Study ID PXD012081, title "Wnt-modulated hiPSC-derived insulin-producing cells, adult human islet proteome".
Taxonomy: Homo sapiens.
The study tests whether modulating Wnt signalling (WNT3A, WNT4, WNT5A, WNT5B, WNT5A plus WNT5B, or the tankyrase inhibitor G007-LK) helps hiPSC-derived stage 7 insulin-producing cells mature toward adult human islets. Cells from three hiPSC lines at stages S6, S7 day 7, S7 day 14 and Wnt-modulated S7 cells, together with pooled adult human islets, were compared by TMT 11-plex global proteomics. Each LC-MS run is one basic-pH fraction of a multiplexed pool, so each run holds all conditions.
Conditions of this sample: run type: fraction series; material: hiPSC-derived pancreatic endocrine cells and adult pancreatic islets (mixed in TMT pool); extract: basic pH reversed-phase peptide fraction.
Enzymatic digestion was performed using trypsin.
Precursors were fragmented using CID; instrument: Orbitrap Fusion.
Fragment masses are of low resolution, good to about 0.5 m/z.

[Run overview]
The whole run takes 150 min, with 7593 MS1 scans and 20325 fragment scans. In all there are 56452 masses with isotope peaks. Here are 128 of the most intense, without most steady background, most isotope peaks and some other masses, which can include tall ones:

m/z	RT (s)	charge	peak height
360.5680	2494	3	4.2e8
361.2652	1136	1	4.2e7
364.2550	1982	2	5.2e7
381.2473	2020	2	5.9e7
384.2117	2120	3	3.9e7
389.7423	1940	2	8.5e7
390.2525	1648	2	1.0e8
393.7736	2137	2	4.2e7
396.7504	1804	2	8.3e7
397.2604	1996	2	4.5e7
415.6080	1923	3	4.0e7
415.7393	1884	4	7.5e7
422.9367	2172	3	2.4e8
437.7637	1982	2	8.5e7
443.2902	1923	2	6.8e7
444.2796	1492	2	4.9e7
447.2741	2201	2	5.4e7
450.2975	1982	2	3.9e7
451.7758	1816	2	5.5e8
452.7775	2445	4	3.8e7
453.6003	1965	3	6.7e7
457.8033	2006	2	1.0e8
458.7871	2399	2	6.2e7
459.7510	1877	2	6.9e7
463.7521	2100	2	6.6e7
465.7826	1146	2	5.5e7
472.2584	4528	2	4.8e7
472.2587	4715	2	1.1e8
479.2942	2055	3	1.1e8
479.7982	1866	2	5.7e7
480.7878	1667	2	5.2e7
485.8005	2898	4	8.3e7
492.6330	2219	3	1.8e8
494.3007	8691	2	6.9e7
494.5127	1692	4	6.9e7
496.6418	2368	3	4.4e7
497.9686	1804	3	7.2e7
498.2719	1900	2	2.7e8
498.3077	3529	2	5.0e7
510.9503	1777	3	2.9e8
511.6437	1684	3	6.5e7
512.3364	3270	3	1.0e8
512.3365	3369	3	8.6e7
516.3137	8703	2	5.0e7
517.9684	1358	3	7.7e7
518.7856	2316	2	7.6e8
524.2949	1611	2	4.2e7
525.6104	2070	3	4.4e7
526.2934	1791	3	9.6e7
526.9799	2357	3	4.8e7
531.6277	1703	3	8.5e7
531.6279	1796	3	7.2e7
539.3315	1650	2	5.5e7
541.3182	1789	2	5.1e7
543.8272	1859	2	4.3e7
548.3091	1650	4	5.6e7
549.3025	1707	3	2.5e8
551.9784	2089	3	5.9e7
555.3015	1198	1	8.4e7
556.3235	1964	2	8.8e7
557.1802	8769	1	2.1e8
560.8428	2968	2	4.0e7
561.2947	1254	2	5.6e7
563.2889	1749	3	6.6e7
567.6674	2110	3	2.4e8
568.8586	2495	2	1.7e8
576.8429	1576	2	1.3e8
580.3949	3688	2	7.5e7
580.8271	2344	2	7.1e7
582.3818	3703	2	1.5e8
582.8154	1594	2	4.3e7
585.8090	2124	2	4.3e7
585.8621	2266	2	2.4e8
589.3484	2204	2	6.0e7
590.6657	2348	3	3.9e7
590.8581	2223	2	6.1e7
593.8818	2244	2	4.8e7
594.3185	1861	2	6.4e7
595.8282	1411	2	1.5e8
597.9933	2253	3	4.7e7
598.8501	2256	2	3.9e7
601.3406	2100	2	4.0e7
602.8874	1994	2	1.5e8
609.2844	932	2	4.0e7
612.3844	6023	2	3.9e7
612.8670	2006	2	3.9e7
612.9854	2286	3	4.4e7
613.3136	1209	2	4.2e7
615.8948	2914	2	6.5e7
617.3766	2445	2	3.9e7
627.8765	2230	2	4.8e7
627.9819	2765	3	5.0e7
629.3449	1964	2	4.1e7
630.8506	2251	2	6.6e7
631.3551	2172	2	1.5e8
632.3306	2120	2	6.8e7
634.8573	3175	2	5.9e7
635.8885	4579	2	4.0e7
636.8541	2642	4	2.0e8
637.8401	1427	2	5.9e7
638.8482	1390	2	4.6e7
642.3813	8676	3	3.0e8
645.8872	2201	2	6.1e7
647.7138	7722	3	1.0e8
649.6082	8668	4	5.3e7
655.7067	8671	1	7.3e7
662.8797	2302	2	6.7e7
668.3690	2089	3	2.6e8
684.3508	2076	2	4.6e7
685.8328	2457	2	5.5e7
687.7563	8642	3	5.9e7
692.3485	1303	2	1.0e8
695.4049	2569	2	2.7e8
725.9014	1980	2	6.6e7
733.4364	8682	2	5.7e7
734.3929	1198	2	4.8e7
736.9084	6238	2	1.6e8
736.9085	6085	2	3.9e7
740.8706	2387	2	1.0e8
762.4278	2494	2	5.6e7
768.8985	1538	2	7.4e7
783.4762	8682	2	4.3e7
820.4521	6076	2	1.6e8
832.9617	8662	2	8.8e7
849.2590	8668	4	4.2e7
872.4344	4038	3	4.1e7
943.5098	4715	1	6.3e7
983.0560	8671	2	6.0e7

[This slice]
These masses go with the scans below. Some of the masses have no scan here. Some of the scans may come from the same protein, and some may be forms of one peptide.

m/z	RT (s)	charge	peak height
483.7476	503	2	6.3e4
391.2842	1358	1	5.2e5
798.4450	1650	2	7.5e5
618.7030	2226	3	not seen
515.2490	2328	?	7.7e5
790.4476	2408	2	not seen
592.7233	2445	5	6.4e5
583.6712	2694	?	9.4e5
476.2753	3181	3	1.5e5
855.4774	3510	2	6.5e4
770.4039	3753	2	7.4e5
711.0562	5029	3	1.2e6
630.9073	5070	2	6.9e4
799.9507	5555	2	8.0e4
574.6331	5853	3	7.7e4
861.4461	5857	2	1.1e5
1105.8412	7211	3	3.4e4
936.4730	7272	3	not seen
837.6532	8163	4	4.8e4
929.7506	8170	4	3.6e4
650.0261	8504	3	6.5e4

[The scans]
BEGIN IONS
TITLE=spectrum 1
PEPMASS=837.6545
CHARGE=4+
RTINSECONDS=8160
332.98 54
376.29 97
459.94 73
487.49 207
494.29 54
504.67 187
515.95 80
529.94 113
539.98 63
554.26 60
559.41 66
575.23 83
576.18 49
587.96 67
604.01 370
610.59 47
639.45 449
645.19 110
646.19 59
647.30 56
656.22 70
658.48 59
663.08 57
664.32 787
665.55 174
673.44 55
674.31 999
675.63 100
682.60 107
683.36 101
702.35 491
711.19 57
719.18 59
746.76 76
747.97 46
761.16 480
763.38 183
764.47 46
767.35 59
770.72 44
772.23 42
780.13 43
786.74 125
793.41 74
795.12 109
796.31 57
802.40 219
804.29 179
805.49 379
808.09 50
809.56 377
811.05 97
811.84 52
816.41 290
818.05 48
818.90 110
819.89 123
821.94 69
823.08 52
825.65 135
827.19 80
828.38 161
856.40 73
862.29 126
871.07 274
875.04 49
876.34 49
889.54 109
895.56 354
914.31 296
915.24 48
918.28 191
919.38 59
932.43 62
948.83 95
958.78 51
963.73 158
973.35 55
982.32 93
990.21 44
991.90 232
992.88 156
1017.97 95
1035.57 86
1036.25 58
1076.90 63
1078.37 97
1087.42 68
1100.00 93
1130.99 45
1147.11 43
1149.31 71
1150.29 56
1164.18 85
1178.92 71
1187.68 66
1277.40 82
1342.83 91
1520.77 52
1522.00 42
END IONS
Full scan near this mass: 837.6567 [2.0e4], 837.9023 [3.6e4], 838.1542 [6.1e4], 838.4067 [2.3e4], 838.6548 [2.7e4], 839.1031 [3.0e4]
Annotation: y1+ = 376.29; y3+ = 664.32; y4+ = 763.38; y5+ = 876.34; y6++ = 487.49; y7++ = 515.95; y11++ = 674.31; y14++ = 871.07; y15++ = 914.31; y16++ = 963.73; y20++ = 1100.00; b3+ = 559.41; b4+ = 658.48; b5+ = 805.49; b6+ = 918.28; b9++ = 604.01; b10++ = 639.45; b13+ = 1520.77; b13++ = 761.16; b14++ = 804.29; b20++ = 1130.99; b25++ = 1342.83; b7+ or b19-H2O++ = 1078.37; y4+ iso1 = 764.47; b6+ iso1 = 919.38
First choice: [+229.1629]-ITDVM[+15.9949]IC[+57.0215]AGASGVSSC[+57.0215]M[+15.9949]GDSGGPLVC[+57.0215]QK[+229.1629]
P(correct): 99%

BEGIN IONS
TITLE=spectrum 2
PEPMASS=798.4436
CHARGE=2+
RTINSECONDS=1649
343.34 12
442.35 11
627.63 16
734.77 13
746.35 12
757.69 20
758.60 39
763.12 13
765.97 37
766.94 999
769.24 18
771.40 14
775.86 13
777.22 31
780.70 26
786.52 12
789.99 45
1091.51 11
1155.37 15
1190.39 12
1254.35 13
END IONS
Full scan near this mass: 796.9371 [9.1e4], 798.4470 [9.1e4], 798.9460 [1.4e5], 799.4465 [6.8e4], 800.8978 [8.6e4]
Annotation: -
First choice: [+229.1629]-IVGQNSGTSM[+15.9949]K[+229.1629]
P(correct): 90%

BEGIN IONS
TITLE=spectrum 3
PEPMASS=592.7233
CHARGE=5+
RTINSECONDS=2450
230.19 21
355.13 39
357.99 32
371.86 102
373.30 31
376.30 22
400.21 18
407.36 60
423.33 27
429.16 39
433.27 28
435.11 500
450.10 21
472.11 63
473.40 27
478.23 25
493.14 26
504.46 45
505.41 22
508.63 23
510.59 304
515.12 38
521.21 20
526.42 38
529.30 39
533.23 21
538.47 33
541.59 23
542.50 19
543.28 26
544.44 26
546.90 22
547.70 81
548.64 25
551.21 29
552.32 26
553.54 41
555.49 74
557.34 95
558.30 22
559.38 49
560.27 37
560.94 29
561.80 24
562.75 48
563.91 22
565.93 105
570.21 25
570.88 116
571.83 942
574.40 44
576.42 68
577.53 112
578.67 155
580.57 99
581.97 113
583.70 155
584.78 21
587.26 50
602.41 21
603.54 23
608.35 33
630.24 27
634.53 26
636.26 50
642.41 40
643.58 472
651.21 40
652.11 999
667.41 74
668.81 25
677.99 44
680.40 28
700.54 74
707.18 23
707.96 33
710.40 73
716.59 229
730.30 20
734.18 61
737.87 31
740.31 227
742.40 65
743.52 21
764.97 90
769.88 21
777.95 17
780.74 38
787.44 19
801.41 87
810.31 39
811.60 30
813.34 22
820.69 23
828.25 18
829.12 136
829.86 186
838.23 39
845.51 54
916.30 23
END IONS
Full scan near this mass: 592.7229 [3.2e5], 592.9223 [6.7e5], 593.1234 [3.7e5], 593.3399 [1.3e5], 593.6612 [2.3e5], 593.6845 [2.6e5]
Annotation: y1+ = 376.30; y2+ = 433.27; y4+ = 667.41; y10++ = 652.11; y10+++ = 435.11; y16+++ = 740.31; b2+ = 400.21; b3+ = 529.30; b5+ = 742.40; b5++ = 371.86; b10++ = 764.97; b11++ = 829.86; b8++ or b4+ = 643.58; y11++ or y15+++ = 716.59; b5+ iso1 = 743.52
First choice: [+229.1629]-VAENVADK[+229.1629]NEEPSSNHIPHGK[+229.1629]
P(correct): 99%

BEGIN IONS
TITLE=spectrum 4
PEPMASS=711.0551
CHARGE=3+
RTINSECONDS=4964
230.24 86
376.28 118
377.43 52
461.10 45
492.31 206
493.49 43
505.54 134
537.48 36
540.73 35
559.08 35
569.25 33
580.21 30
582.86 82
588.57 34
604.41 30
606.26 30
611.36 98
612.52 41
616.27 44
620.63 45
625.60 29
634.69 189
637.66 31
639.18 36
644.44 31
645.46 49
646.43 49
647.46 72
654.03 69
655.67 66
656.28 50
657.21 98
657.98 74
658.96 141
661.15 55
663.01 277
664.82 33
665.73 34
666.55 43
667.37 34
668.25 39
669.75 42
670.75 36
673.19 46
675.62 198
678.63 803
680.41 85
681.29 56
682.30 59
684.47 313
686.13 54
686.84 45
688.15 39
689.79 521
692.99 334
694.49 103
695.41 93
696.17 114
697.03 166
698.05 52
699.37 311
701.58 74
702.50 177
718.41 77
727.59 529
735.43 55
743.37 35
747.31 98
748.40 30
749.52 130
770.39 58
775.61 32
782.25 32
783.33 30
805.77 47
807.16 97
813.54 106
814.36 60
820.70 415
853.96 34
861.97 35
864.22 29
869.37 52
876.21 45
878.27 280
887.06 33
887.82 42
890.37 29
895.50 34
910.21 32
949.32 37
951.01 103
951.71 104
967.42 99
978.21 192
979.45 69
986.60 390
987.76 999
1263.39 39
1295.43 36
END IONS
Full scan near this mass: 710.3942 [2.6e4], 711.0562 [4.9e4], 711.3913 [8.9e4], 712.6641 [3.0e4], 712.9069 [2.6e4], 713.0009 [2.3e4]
Annotation: y1+ = 376.28; y2+ = 505.54; y3+ = 634.69; y7++ = 663.01; y8++ = 727.59; y10++ = 820.70; y11++ = 878.27; b2+ = 492.31; b4+ = 678.63; b6++ = 582.86; b7++ = 611.36; b8++ = 692.99; b9++ = 749.52; b2+ iso1 = 493.49
First choice: [+229.1629]-FDADEK[+229.1629]GYIEEK[+229.1629]
P(correct): 99%

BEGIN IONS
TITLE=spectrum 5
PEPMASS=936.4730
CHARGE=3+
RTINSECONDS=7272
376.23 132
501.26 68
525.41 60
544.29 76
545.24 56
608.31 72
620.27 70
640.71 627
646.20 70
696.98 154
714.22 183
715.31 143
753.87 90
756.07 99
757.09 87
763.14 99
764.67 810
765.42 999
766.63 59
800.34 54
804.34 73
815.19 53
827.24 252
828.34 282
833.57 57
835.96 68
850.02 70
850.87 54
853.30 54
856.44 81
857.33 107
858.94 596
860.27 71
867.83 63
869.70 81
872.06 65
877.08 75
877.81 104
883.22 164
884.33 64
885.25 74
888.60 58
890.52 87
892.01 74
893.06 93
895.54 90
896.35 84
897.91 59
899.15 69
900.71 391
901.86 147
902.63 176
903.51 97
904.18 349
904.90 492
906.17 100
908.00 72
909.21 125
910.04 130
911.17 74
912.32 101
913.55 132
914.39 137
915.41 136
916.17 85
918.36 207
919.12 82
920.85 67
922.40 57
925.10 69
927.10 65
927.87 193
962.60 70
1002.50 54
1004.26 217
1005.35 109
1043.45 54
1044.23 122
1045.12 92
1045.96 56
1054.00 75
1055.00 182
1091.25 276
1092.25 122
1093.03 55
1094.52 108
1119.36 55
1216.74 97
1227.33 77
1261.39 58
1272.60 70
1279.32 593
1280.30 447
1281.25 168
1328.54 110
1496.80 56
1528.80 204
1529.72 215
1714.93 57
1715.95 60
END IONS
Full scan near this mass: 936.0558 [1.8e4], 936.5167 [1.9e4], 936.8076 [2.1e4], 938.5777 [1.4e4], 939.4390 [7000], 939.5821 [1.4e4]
Annotation: y1+ = 376.23; y5+ = 910.04; y10+ = 1279.32; y10++ = 640.71; y11++ = 696.98; y12++ = 753.87; y14++ = 858.94; y15++ = 902.63; y17++ = 1002.50; y19++ = 1094.52; b4+ = 620.27; b8+ = 1004.26; b9+ = 1091.25; b13++ = 764.67; b16++ = 877.81; b17++ = 906.17; b22++ = 1216.74; y4-H2O+ = 763.14; y10-H2O+ = 1261.39; y5+ iso1 = 911.17; b8+ iso1 = 1005.35; b9+ iso1 = 1092.25; y10+ iso1 = 1280.30
First choice: [+229.1629]-SSDTPSSLSPLNLPGAGSEM[+15.9949]EEK[+229.1629]
P(correct): 95%

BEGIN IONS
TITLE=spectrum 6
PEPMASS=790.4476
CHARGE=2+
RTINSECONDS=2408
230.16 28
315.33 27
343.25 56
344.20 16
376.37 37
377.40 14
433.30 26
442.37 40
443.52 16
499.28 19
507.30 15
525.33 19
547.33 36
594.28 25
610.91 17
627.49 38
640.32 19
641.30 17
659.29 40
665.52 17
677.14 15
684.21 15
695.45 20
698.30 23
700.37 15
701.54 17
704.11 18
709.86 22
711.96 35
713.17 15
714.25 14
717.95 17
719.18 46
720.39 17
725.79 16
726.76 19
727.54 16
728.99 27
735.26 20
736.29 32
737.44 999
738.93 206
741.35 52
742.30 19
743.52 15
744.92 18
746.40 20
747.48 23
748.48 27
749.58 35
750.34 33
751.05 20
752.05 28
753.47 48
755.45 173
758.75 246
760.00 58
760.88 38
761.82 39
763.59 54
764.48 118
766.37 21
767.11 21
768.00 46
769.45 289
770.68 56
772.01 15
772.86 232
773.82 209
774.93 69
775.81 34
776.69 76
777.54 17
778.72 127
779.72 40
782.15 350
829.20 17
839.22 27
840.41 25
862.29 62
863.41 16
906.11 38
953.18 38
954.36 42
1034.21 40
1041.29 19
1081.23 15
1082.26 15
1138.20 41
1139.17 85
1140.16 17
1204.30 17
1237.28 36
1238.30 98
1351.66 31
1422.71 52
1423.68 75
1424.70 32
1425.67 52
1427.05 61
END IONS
Annotation: y1+ = 376.37; y3+ = 594.28; y4+ = 695.45; b1+ = 343.25; b2+ = 442.37; b4+ = 627.49; b5+ = 741.35; a1+ = 315.33; b2+ iso1 = 443.52; b5+ iso1 = 742.30
First choice: [+229.1629]-IVGQNSGTSMK[+229.1629]
P(correct): 90%

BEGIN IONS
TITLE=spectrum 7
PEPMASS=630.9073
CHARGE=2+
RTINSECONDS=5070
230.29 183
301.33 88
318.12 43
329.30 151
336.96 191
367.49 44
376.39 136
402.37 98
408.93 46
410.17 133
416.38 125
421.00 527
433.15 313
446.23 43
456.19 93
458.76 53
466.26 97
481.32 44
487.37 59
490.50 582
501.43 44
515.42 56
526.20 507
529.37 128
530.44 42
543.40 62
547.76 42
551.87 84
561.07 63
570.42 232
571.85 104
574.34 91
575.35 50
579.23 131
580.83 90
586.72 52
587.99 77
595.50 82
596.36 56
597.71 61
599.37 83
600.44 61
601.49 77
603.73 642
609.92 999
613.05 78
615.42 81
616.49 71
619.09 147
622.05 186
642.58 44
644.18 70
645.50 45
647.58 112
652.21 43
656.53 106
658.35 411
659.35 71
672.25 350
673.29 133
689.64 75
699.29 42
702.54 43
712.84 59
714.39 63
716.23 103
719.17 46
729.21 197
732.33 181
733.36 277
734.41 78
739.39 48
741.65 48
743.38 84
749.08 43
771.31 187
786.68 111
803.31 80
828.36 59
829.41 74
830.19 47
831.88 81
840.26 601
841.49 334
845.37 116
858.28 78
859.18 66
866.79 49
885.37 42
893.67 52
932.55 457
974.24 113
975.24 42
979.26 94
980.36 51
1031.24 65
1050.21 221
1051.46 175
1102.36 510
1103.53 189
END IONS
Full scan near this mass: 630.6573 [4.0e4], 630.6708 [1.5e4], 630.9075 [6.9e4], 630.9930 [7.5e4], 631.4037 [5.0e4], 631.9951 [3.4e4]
Annotation: y1+ = 376.39; y4+ = 732.33; y5++ = 416.38; b3+ = 529.37; b4+ = 658.35; b5+ = 729.21; b6+ = 885.37; y4-H2O+ = 714.39; a2+ = 402.37; a3+ = 501.43; precursor-H2O++ = 622.05; b3+ iso1 = 530.44; b4+ iso1 = 659.35
First choice: [+229.1629]-LSVEARK[+229.1629]
P(correct): 50%
Next best: anything else [50%]

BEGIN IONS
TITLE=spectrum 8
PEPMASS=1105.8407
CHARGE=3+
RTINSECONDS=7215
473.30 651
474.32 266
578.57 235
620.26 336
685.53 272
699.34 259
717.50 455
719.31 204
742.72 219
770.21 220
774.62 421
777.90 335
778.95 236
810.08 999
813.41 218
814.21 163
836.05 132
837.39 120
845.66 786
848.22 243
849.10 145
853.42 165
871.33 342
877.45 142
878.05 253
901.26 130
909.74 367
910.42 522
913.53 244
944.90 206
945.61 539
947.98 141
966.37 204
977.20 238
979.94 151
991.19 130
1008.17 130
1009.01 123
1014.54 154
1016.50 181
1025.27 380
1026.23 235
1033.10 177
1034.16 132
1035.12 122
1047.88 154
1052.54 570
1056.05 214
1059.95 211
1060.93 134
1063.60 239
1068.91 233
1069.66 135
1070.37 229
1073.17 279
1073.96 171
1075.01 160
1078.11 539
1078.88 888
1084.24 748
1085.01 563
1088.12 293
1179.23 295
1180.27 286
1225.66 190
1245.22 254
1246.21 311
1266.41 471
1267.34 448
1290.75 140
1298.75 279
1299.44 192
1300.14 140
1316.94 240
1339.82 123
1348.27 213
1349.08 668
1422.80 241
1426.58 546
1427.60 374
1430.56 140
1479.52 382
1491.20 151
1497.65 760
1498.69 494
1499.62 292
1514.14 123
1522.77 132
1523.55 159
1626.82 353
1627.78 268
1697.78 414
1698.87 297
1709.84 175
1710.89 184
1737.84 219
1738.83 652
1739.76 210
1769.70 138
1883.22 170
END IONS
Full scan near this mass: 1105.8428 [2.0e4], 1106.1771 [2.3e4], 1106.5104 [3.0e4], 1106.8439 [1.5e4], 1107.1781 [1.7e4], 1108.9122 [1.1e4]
Annotation: y4+ = 473.30; y5+ = 620.26; y6+ = 719.31; y11+ = 1266.41; y12+ = 1426.58; y13+ = 1497.65; y14+ = 1626.82; y15+ = 1697.78; y25++ = 1430.56; b4+ = 699.34; b6+ = 871.33; b8++ = 578.57; b10++ = 717.50; b11++ = 774.62; b12++ = 810.08; b13++ = 845.66; b14++ = 910.42; b15++ = 945.61; b16++ = 1025.27; b17++ = 1068.91; b21++ = 1299.44; b22++ = 1349.08; b24++ = 1479.52; b25++ = 1522.77; b6-H2O+ = 853.42; b16-H2O++ = 1016.50; b20-H2O++ = 1225.66; b22-H2O++ = 1339.82; y4+ iso1 = 474.32; y11+ iso1 = 1267.34; y12+ iso1 = 1427.60; y13+ iso1 = 1498.69; y14+ iso1 = 1627.78; y15+ iso1 = 1698.87
First choice: [+229.1629]-NIIEATHM[+15.9949]YDNAAEAC[+57.0215]STTEEVFNSPR
P(correct): 99%

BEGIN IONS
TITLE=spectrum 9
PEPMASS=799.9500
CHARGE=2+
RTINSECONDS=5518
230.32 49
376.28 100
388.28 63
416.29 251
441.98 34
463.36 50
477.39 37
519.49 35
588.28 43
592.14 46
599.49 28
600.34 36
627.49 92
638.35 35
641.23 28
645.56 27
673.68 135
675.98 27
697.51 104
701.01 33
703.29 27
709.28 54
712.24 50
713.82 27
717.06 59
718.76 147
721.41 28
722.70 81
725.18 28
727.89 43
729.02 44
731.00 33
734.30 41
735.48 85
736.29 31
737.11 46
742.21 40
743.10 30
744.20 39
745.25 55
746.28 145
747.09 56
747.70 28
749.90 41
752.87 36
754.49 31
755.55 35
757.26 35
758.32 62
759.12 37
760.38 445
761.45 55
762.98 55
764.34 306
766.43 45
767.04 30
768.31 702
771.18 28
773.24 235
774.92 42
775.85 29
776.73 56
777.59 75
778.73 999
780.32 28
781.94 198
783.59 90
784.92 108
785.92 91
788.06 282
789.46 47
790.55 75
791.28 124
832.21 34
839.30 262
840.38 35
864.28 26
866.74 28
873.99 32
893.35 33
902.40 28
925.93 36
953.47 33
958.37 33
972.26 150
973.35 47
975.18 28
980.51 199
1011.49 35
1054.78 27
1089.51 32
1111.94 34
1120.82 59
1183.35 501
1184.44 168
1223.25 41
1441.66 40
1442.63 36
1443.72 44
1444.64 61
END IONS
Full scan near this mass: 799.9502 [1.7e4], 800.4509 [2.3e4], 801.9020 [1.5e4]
Annotation: y1+ = 376.28; y2+ = 463.36; y4+ = 673.68; y5+ = 760.38; y7+ = 972.26; y9+ = 1183.35; b1+ = 416.29; b3+ = 627.49; b5+ = 839.30; a1+ = 388.28; y5+ iso1 = 761.45; b5+ iso1 = 840.38; y7+ iso1 = 973.35; y9+ iso1 = 1184.44
First choice: [+229.1629]-WPNPDSPISK[+229.1629]
P(correct): 95%

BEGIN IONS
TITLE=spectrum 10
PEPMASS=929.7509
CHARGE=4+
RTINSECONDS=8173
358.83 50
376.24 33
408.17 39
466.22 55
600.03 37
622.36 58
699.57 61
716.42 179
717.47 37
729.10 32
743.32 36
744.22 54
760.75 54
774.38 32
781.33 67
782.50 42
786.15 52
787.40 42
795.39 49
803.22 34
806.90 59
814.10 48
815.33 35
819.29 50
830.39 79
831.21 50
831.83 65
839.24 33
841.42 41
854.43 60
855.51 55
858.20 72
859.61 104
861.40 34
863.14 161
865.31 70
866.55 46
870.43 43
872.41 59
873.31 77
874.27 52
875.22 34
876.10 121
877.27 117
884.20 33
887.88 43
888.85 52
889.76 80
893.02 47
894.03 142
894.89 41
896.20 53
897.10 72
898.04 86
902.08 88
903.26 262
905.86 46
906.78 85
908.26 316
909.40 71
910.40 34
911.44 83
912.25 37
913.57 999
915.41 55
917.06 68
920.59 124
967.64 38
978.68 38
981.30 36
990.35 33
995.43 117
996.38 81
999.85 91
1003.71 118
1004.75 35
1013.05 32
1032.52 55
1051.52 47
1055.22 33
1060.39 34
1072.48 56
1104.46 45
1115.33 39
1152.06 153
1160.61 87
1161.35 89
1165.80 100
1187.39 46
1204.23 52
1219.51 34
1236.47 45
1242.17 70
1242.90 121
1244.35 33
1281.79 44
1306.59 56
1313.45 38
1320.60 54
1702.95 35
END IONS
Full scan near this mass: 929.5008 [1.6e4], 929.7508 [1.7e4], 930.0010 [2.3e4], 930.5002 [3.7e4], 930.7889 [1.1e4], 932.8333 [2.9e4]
Annotation: y16++ = 863.14; y17++ = 920.59; y19++ = 999.85; y25+++ = 876.10; b9+ = 1032.52; b19++ = 995.43; y17-H2O++ = 911.44
First choice: [+229.1629]-RIPGAGPGPGPGPTFQSADLGPTLMTRP[+15.9949]GQPALTR with an M+2 precursor
P(correct): 75%
Next best: anything else [25%]

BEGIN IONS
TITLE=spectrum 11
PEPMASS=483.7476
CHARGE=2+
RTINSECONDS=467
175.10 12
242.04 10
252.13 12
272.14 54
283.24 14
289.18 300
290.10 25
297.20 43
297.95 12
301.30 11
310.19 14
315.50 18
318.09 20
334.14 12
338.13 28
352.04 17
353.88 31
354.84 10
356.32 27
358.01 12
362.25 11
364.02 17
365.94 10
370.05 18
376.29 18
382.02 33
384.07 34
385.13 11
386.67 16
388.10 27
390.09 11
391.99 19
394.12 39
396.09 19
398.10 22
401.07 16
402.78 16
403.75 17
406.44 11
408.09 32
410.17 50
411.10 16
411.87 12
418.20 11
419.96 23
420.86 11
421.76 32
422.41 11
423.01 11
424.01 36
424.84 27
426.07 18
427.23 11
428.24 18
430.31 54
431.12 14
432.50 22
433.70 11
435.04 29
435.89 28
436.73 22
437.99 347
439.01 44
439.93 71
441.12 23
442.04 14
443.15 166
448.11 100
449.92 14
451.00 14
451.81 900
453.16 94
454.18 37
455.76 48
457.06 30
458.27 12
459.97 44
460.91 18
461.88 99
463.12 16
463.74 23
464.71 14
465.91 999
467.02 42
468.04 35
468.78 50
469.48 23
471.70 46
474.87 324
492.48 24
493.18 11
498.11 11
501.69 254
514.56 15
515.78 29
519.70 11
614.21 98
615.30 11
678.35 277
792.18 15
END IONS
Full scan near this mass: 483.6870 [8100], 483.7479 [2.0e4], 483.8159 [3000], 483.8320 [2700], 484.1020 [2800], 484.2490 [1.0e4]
Annotation: -
First choice: not identified

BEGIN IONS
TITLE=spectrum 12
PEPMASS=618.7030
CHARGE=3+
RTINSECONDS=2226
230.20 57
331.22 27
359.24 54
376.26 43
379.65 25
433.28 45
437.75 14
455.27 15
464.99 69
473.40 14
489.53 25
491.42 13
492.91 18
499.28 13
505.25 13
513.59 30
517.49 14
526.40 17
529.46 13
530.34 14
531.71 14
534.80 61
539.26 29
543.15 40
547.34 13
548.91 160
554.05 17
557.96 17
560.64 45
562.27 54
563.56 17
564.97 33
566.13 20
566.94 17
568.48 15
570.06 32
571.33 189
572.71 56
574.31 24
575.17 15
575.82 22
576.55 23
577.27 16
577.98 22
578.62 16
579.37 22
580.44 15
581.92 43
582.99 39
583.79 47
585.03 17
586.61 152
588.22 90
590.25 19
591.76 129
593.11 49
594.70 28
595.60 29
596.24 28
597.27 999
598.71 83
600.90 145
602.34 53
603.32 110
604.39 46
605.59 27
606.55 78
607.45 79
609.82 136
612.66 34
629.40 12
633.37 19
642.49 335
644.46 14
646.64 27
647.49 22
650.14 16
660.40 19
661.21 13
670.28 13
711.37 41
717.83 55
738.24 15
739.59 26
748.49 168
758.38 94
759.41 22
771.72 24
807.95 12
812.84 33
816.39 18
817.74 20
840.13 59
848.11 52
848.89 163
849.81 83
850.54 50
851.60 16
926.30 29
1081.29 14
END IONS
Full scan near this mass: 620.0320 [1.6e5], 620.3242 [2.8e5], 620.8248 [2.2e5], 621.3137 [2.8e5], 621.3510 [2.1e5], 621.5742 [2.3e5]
Annotation: y1+ = 376.26; y2+ = 433.28; y3+ = 562.27; y5+ = 758.38; y8++ = 642.49; y10++ = 748.49; b3+ = 571.33; b6++ = 548.91; b7++ = 597.27; b9++ = 711.37; b7-H2O++ = 588.22; y5+ iso1 = 759.41
First choice: [+229.1629]-EPDK[+229.1629]PAPVEGK[+229.1629]
P(correct): 99%

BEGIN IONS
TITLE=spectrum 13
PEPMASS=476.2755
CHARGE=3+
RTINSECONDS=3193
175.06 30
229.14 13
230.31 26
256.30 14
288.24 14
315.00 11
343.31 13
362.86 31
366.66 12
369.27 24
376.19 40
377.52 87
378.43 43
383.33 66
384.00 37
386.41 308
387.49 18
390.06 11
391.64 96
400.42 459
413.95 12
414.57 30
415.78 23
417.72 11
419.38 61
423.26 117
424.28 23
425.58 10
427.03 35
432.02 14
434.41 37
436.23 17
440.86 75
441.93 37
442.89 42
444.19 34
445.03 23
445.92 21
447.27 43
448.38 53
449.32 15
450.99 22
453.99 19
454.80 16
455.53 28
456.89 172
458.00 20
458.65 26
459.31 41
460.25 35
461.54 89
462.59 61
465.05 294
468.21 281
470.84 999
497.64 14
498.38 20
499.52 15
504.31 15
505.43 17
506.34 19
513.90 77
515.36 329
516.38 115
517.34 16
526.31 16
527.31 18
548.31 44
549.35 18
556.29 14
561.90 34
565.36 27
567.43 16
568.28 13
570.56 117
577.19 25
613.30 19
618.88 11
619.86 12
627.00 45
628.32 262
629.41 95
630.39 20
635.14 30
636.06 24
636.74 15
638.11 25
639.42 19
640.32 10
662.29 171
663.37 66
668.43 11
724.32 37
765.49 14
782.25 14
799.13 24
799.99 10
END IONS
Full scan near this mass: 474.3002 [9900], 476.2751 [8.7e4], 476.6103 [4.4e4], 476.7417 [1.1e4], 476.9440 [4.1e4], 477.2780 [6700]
Annotation: y1+ = 175.06; y4+ = 515.36; y5+ = 628.32; b3+ = 548.31; b4+ = 662.29; b5++ = 400.42; b6++ = 456.89; b8++ = 570.56; b5-NH3++ or b5-H2O++ = 391.64; y4+ iso1 = 516.38; b3+ iso1 = 549.35; y5+ iso1 = 629.41; b4+ iso1 = 663.37
First choice: [+229.1629]-GFNNHINLIR
P(correct): 99%

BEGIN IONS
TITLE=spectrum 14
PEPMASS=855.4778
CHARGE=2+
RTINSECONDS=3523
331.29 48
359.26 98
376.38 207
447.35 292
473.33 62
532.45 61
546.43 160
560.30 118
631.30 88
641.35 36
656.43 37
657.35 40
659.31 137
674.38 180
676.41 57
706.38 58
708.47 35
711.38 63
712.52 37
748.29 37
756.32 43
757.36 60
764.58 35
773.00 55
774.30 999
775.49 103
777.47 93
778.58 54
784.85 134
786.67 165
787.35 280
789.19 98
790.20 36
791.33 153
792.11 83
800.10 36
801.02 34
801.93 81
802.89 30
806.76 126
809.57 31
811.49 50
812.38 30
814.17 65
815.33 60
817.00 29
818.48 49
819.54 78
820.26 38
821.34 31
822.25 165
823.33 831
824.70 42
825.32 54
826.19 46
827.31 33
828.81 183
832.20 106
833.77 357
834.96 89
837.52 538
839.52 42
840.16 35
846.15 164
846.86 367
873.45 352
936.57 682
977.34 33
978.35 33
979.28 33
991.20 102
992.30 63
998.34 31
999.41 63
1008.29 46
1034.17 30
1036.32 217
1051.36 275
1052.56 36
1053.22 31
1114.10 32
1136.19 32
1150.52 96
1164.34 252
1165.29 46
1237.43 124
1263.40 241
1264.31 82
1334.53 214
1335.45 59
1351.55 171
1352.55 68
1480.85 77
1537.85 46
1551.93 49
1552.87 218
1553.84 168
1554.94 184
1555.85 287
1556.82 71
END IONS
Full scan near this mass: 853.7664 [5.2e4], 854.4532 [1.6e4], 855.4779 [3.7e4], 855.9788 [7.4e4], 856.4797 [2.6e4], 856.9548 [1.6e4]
Annotation: y1+ = 376.38; y2+ = 447.35; y3+ = 546.43; y4+ = 674.38; y5+ = 837.52; y6+ = 936.57; y7+ = 1051.36; y8+ = 1150.52; y9+ = 1237.43; y10+ = 1351.55; y10++ = 676.41; b2+ = 473.33; b3+ = 560.30; b4+ = 659.31; b5+ = 774.30; b6+ = 873.45; b7+ = 1036.32; b8+ = 1164.34; b9+ = 1263.40; b10+ = 1334.53; y4-H2O+ = 656.43; y4-NH3+ = 657.35; b4-H2O+ = 641.35; b5-H2O+ = 756.32; b5-NH3+ = 757.36; a4+ = 631.30; b1+ or y1-NH3+ = 359.26; precursor-H2O++ = 846.86; b5+ iso1 = 775.49; y7+ iso1 = 1052.56; b8+ iso1 = 1165.29; b9+ iso1 = 1264.31; b10+ iso1 = 1335.45; y10+ iso1 = 1352.55
First choice: [+229.1629]-ENSVDVYQVAK[+229.1629]
P(correct): 99%

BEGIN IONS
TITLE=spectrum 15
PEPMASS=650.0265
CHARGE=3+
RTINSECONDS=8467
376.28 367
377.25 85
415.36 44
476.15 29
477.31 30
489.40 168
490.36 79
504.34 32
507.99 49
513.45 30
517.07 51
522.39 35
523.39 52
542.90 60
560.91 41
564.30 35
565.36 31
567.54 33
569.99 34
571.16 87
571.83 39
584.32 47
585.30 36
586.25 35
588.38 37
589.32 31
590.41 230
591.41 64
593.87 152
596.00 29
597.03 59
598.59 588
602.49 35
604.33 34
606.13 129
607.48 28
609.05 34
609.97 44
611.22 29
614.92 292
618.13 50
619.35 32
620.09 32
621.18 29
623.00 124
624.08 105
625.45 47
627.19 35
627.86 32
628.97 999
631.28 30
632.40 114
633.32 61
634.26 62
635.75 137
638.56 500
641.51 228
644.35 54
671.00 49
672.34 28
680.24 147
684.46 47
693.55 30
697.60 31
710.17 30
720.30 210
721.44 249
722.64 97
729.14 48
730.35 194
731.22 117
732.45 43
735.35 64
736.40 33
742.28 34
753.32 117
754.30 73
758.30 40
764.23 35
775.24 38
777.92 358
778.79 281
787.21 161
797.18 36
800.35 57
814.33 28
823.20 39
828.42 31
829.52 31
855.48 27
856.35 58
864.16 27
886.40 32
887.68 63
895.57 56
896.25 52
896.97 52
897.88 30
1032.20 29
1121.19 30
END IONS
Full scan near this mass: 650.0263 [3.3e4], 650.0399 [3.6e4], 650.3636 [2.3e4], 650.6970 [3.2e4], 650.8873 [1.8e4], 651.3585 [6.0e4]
Annotation: y1+ = 376.28; y2+ = 489.40; y3+ = 590.41; y8++ = 614.92; b4+ = 720.30; b8++ = 598.59; b9++ = 680.24; b10++ = 730.35; b11++ = 787.21; b10-H2O++ = 721.44; y3+ iso1 = 591.41
First choice: [+229.1629]-M[+15.9949]PFVPTNYYTLK[+229.1629]
P(correct): 99%

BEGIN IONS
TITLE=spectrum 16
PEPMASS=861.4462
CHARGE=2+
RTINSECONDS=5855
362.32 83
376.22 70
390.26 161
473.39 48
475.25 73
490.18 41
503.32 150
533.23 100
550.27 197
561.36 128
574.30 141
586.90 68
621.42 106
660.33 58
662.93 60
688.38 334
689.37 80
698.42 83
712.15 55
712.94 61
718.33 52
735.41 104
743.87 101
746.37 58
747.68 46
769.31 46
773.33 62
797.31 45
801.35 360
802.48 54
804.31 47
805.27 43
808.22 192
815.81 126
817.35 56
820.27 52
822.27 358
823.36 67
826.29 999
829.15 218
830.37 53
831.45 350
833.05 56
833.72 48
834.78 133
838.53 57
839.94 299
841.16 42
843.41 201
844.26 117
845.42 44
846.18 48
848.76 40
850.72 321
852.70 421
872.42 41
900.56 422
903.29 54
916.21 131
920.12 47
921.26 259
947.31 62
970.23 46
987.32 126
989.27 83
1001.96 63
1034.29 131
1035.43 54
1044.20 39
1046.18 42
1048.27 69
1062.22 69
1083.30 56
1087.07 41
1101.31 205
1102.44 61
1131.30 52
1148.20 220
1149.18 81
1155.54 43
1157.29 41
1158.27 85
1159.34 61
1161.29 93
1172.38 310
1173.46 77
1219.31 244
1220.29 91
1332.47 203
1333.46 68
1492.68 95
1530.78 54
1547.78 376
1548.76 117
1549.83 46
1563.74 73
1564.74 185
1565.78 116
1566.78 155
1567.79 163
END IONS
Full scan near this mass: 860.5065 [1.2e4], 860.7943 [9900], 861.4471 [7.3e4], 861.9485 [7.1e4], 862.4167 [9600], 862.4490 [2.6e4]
Annotation: y4+ = 550.27; y5+ = 621.42; y6+ = 735.41; y7+ = 822.27; y8+ = 921.26; y9+ = 1034.29; y11+ = 1219.31; y12+ = 1332.47; b1+ = 390.26; b2+ = 503.32; b3+ = 574.30; b4+ = 688.38; b5+ = 801.35; b6+ = 900.56; b7+ = 987.32; b8+ = 1101.31; b9+ = 1172.38; b12+ = 1547.78; y4-NH3+ = 533.23; y7-H2O+ = 804.31; y8-H2O+ = 903.29; b9-NH3+ = 1155.54; b12-NH3+ = 1530.78; a2+ = 475.25; a4+ = 660.33; a5+ = 773.33; a6+ = 872.42; precursor-H2O++ = 852.70; b4+ iso1 = 689.37; b5+ iso1 = 802.48; y7+ iso1 = 823.36; y9+ iso1 = 1035.43; b8+ iso1 = 1102.44; b9+ iso1 = 1173.46; y11+ iso1 = 1220.29; y12+ iso1 = 1333.46; b12+ iso1 = 1548.76
First choice: [+229.1629]-C[+57.0215]LANLVSNAPYDR
P(correct): 99%

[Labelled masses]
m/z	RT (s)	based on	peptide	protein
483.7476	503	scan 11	not assigned	-
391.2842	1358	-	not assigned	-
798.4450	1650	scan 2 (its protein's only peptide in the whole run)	[+229.1629]-IVGQNSGTSM[+15.9949]K[+229.1629]	THNSL1 (rests on one peptide)
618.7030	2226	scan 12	[+229.1629]-EPDK[+229.1629]PAPVEGK[+229.1629]	RTN1
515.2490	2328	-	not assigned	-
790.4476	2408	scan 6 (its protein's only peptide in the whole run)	[+229.1629]-IVGQNSGTSMK[+229.1629]	THNSL1 (rests on one peptide)
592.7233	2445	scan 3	[+229.1629]-VAENVADK[+229.1629]NEEPSSNHIPHGK[+229.1629]	GOLM2
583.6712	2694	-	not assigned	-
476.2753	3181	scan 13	[+229.1629]-GFNNHINLIR	TTC13
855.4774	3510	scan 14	[+229.1629]-ENSVDVYQVAK[+229.1629]	PTPRZ1
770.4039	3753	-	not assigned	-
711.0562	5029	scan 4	[+229.1629]-FDADEK[+229.1629]GYIEEK[+229.1629]	SCGN
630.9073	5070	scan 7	[+229.1629]-LSVEARK[+229.1629] (uncertain)	-
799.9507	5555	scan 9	[+229.1629]-WPNPDSPISK[+229.1629]	PTPRZ1
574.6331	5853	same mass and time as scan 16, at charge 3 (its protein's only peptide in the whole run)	[+229.1629]-C[+57.0215]LANLVSNAPYDR	HEATR6 (rests on one peptide)
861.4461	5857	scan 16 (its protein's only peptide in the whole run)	[+229.1629]-C[+57.0215]LANLVSNAPYDR	HEATR6 (rests on one peptide)
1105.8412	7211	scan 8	[+229.1629]-NIIEATHM[+15.9949]YDNAAEAC[+57.0215]STTEEVFNSPR	ARHGAP35
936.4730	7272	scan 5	[+229.1629]-SSDTPSSLSPLNLPGAGSEM[+15.9949]EEK[+229.1629]	CRACD
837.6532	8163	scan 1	[+229.1629]-ITDVM[+15.9949]IC[+57.0215]AGASGVSSC[+57.0215]M[+15.9949]GDSGGPLVC[+57.0215]QK[+229.1629]	CTRB2 (or a close relative)
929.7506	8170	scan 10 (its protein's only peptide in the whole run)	[+229.1629]-RIPGAGPGPGPGPTFQSADLGPTLMTRP[+15.9949]GQPALTR with an M+2 precursor (uncertain)	PEX13, if the peptide is right (rests on one peptide)
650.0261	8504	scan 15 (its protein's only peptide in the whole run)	[+229.1629]-M[+15.9949]PFVPTNYYTLK[+229.1629]	AMT (rests on one peptide)

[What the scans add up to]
- Scans 9 and 14: 2 peptides of Receptor-type tyrosine-protein phosphatase zeta (PTPRZ1, P23471). These scans cover residues 2191-2200 and 2246-2256 of its 2315 residues.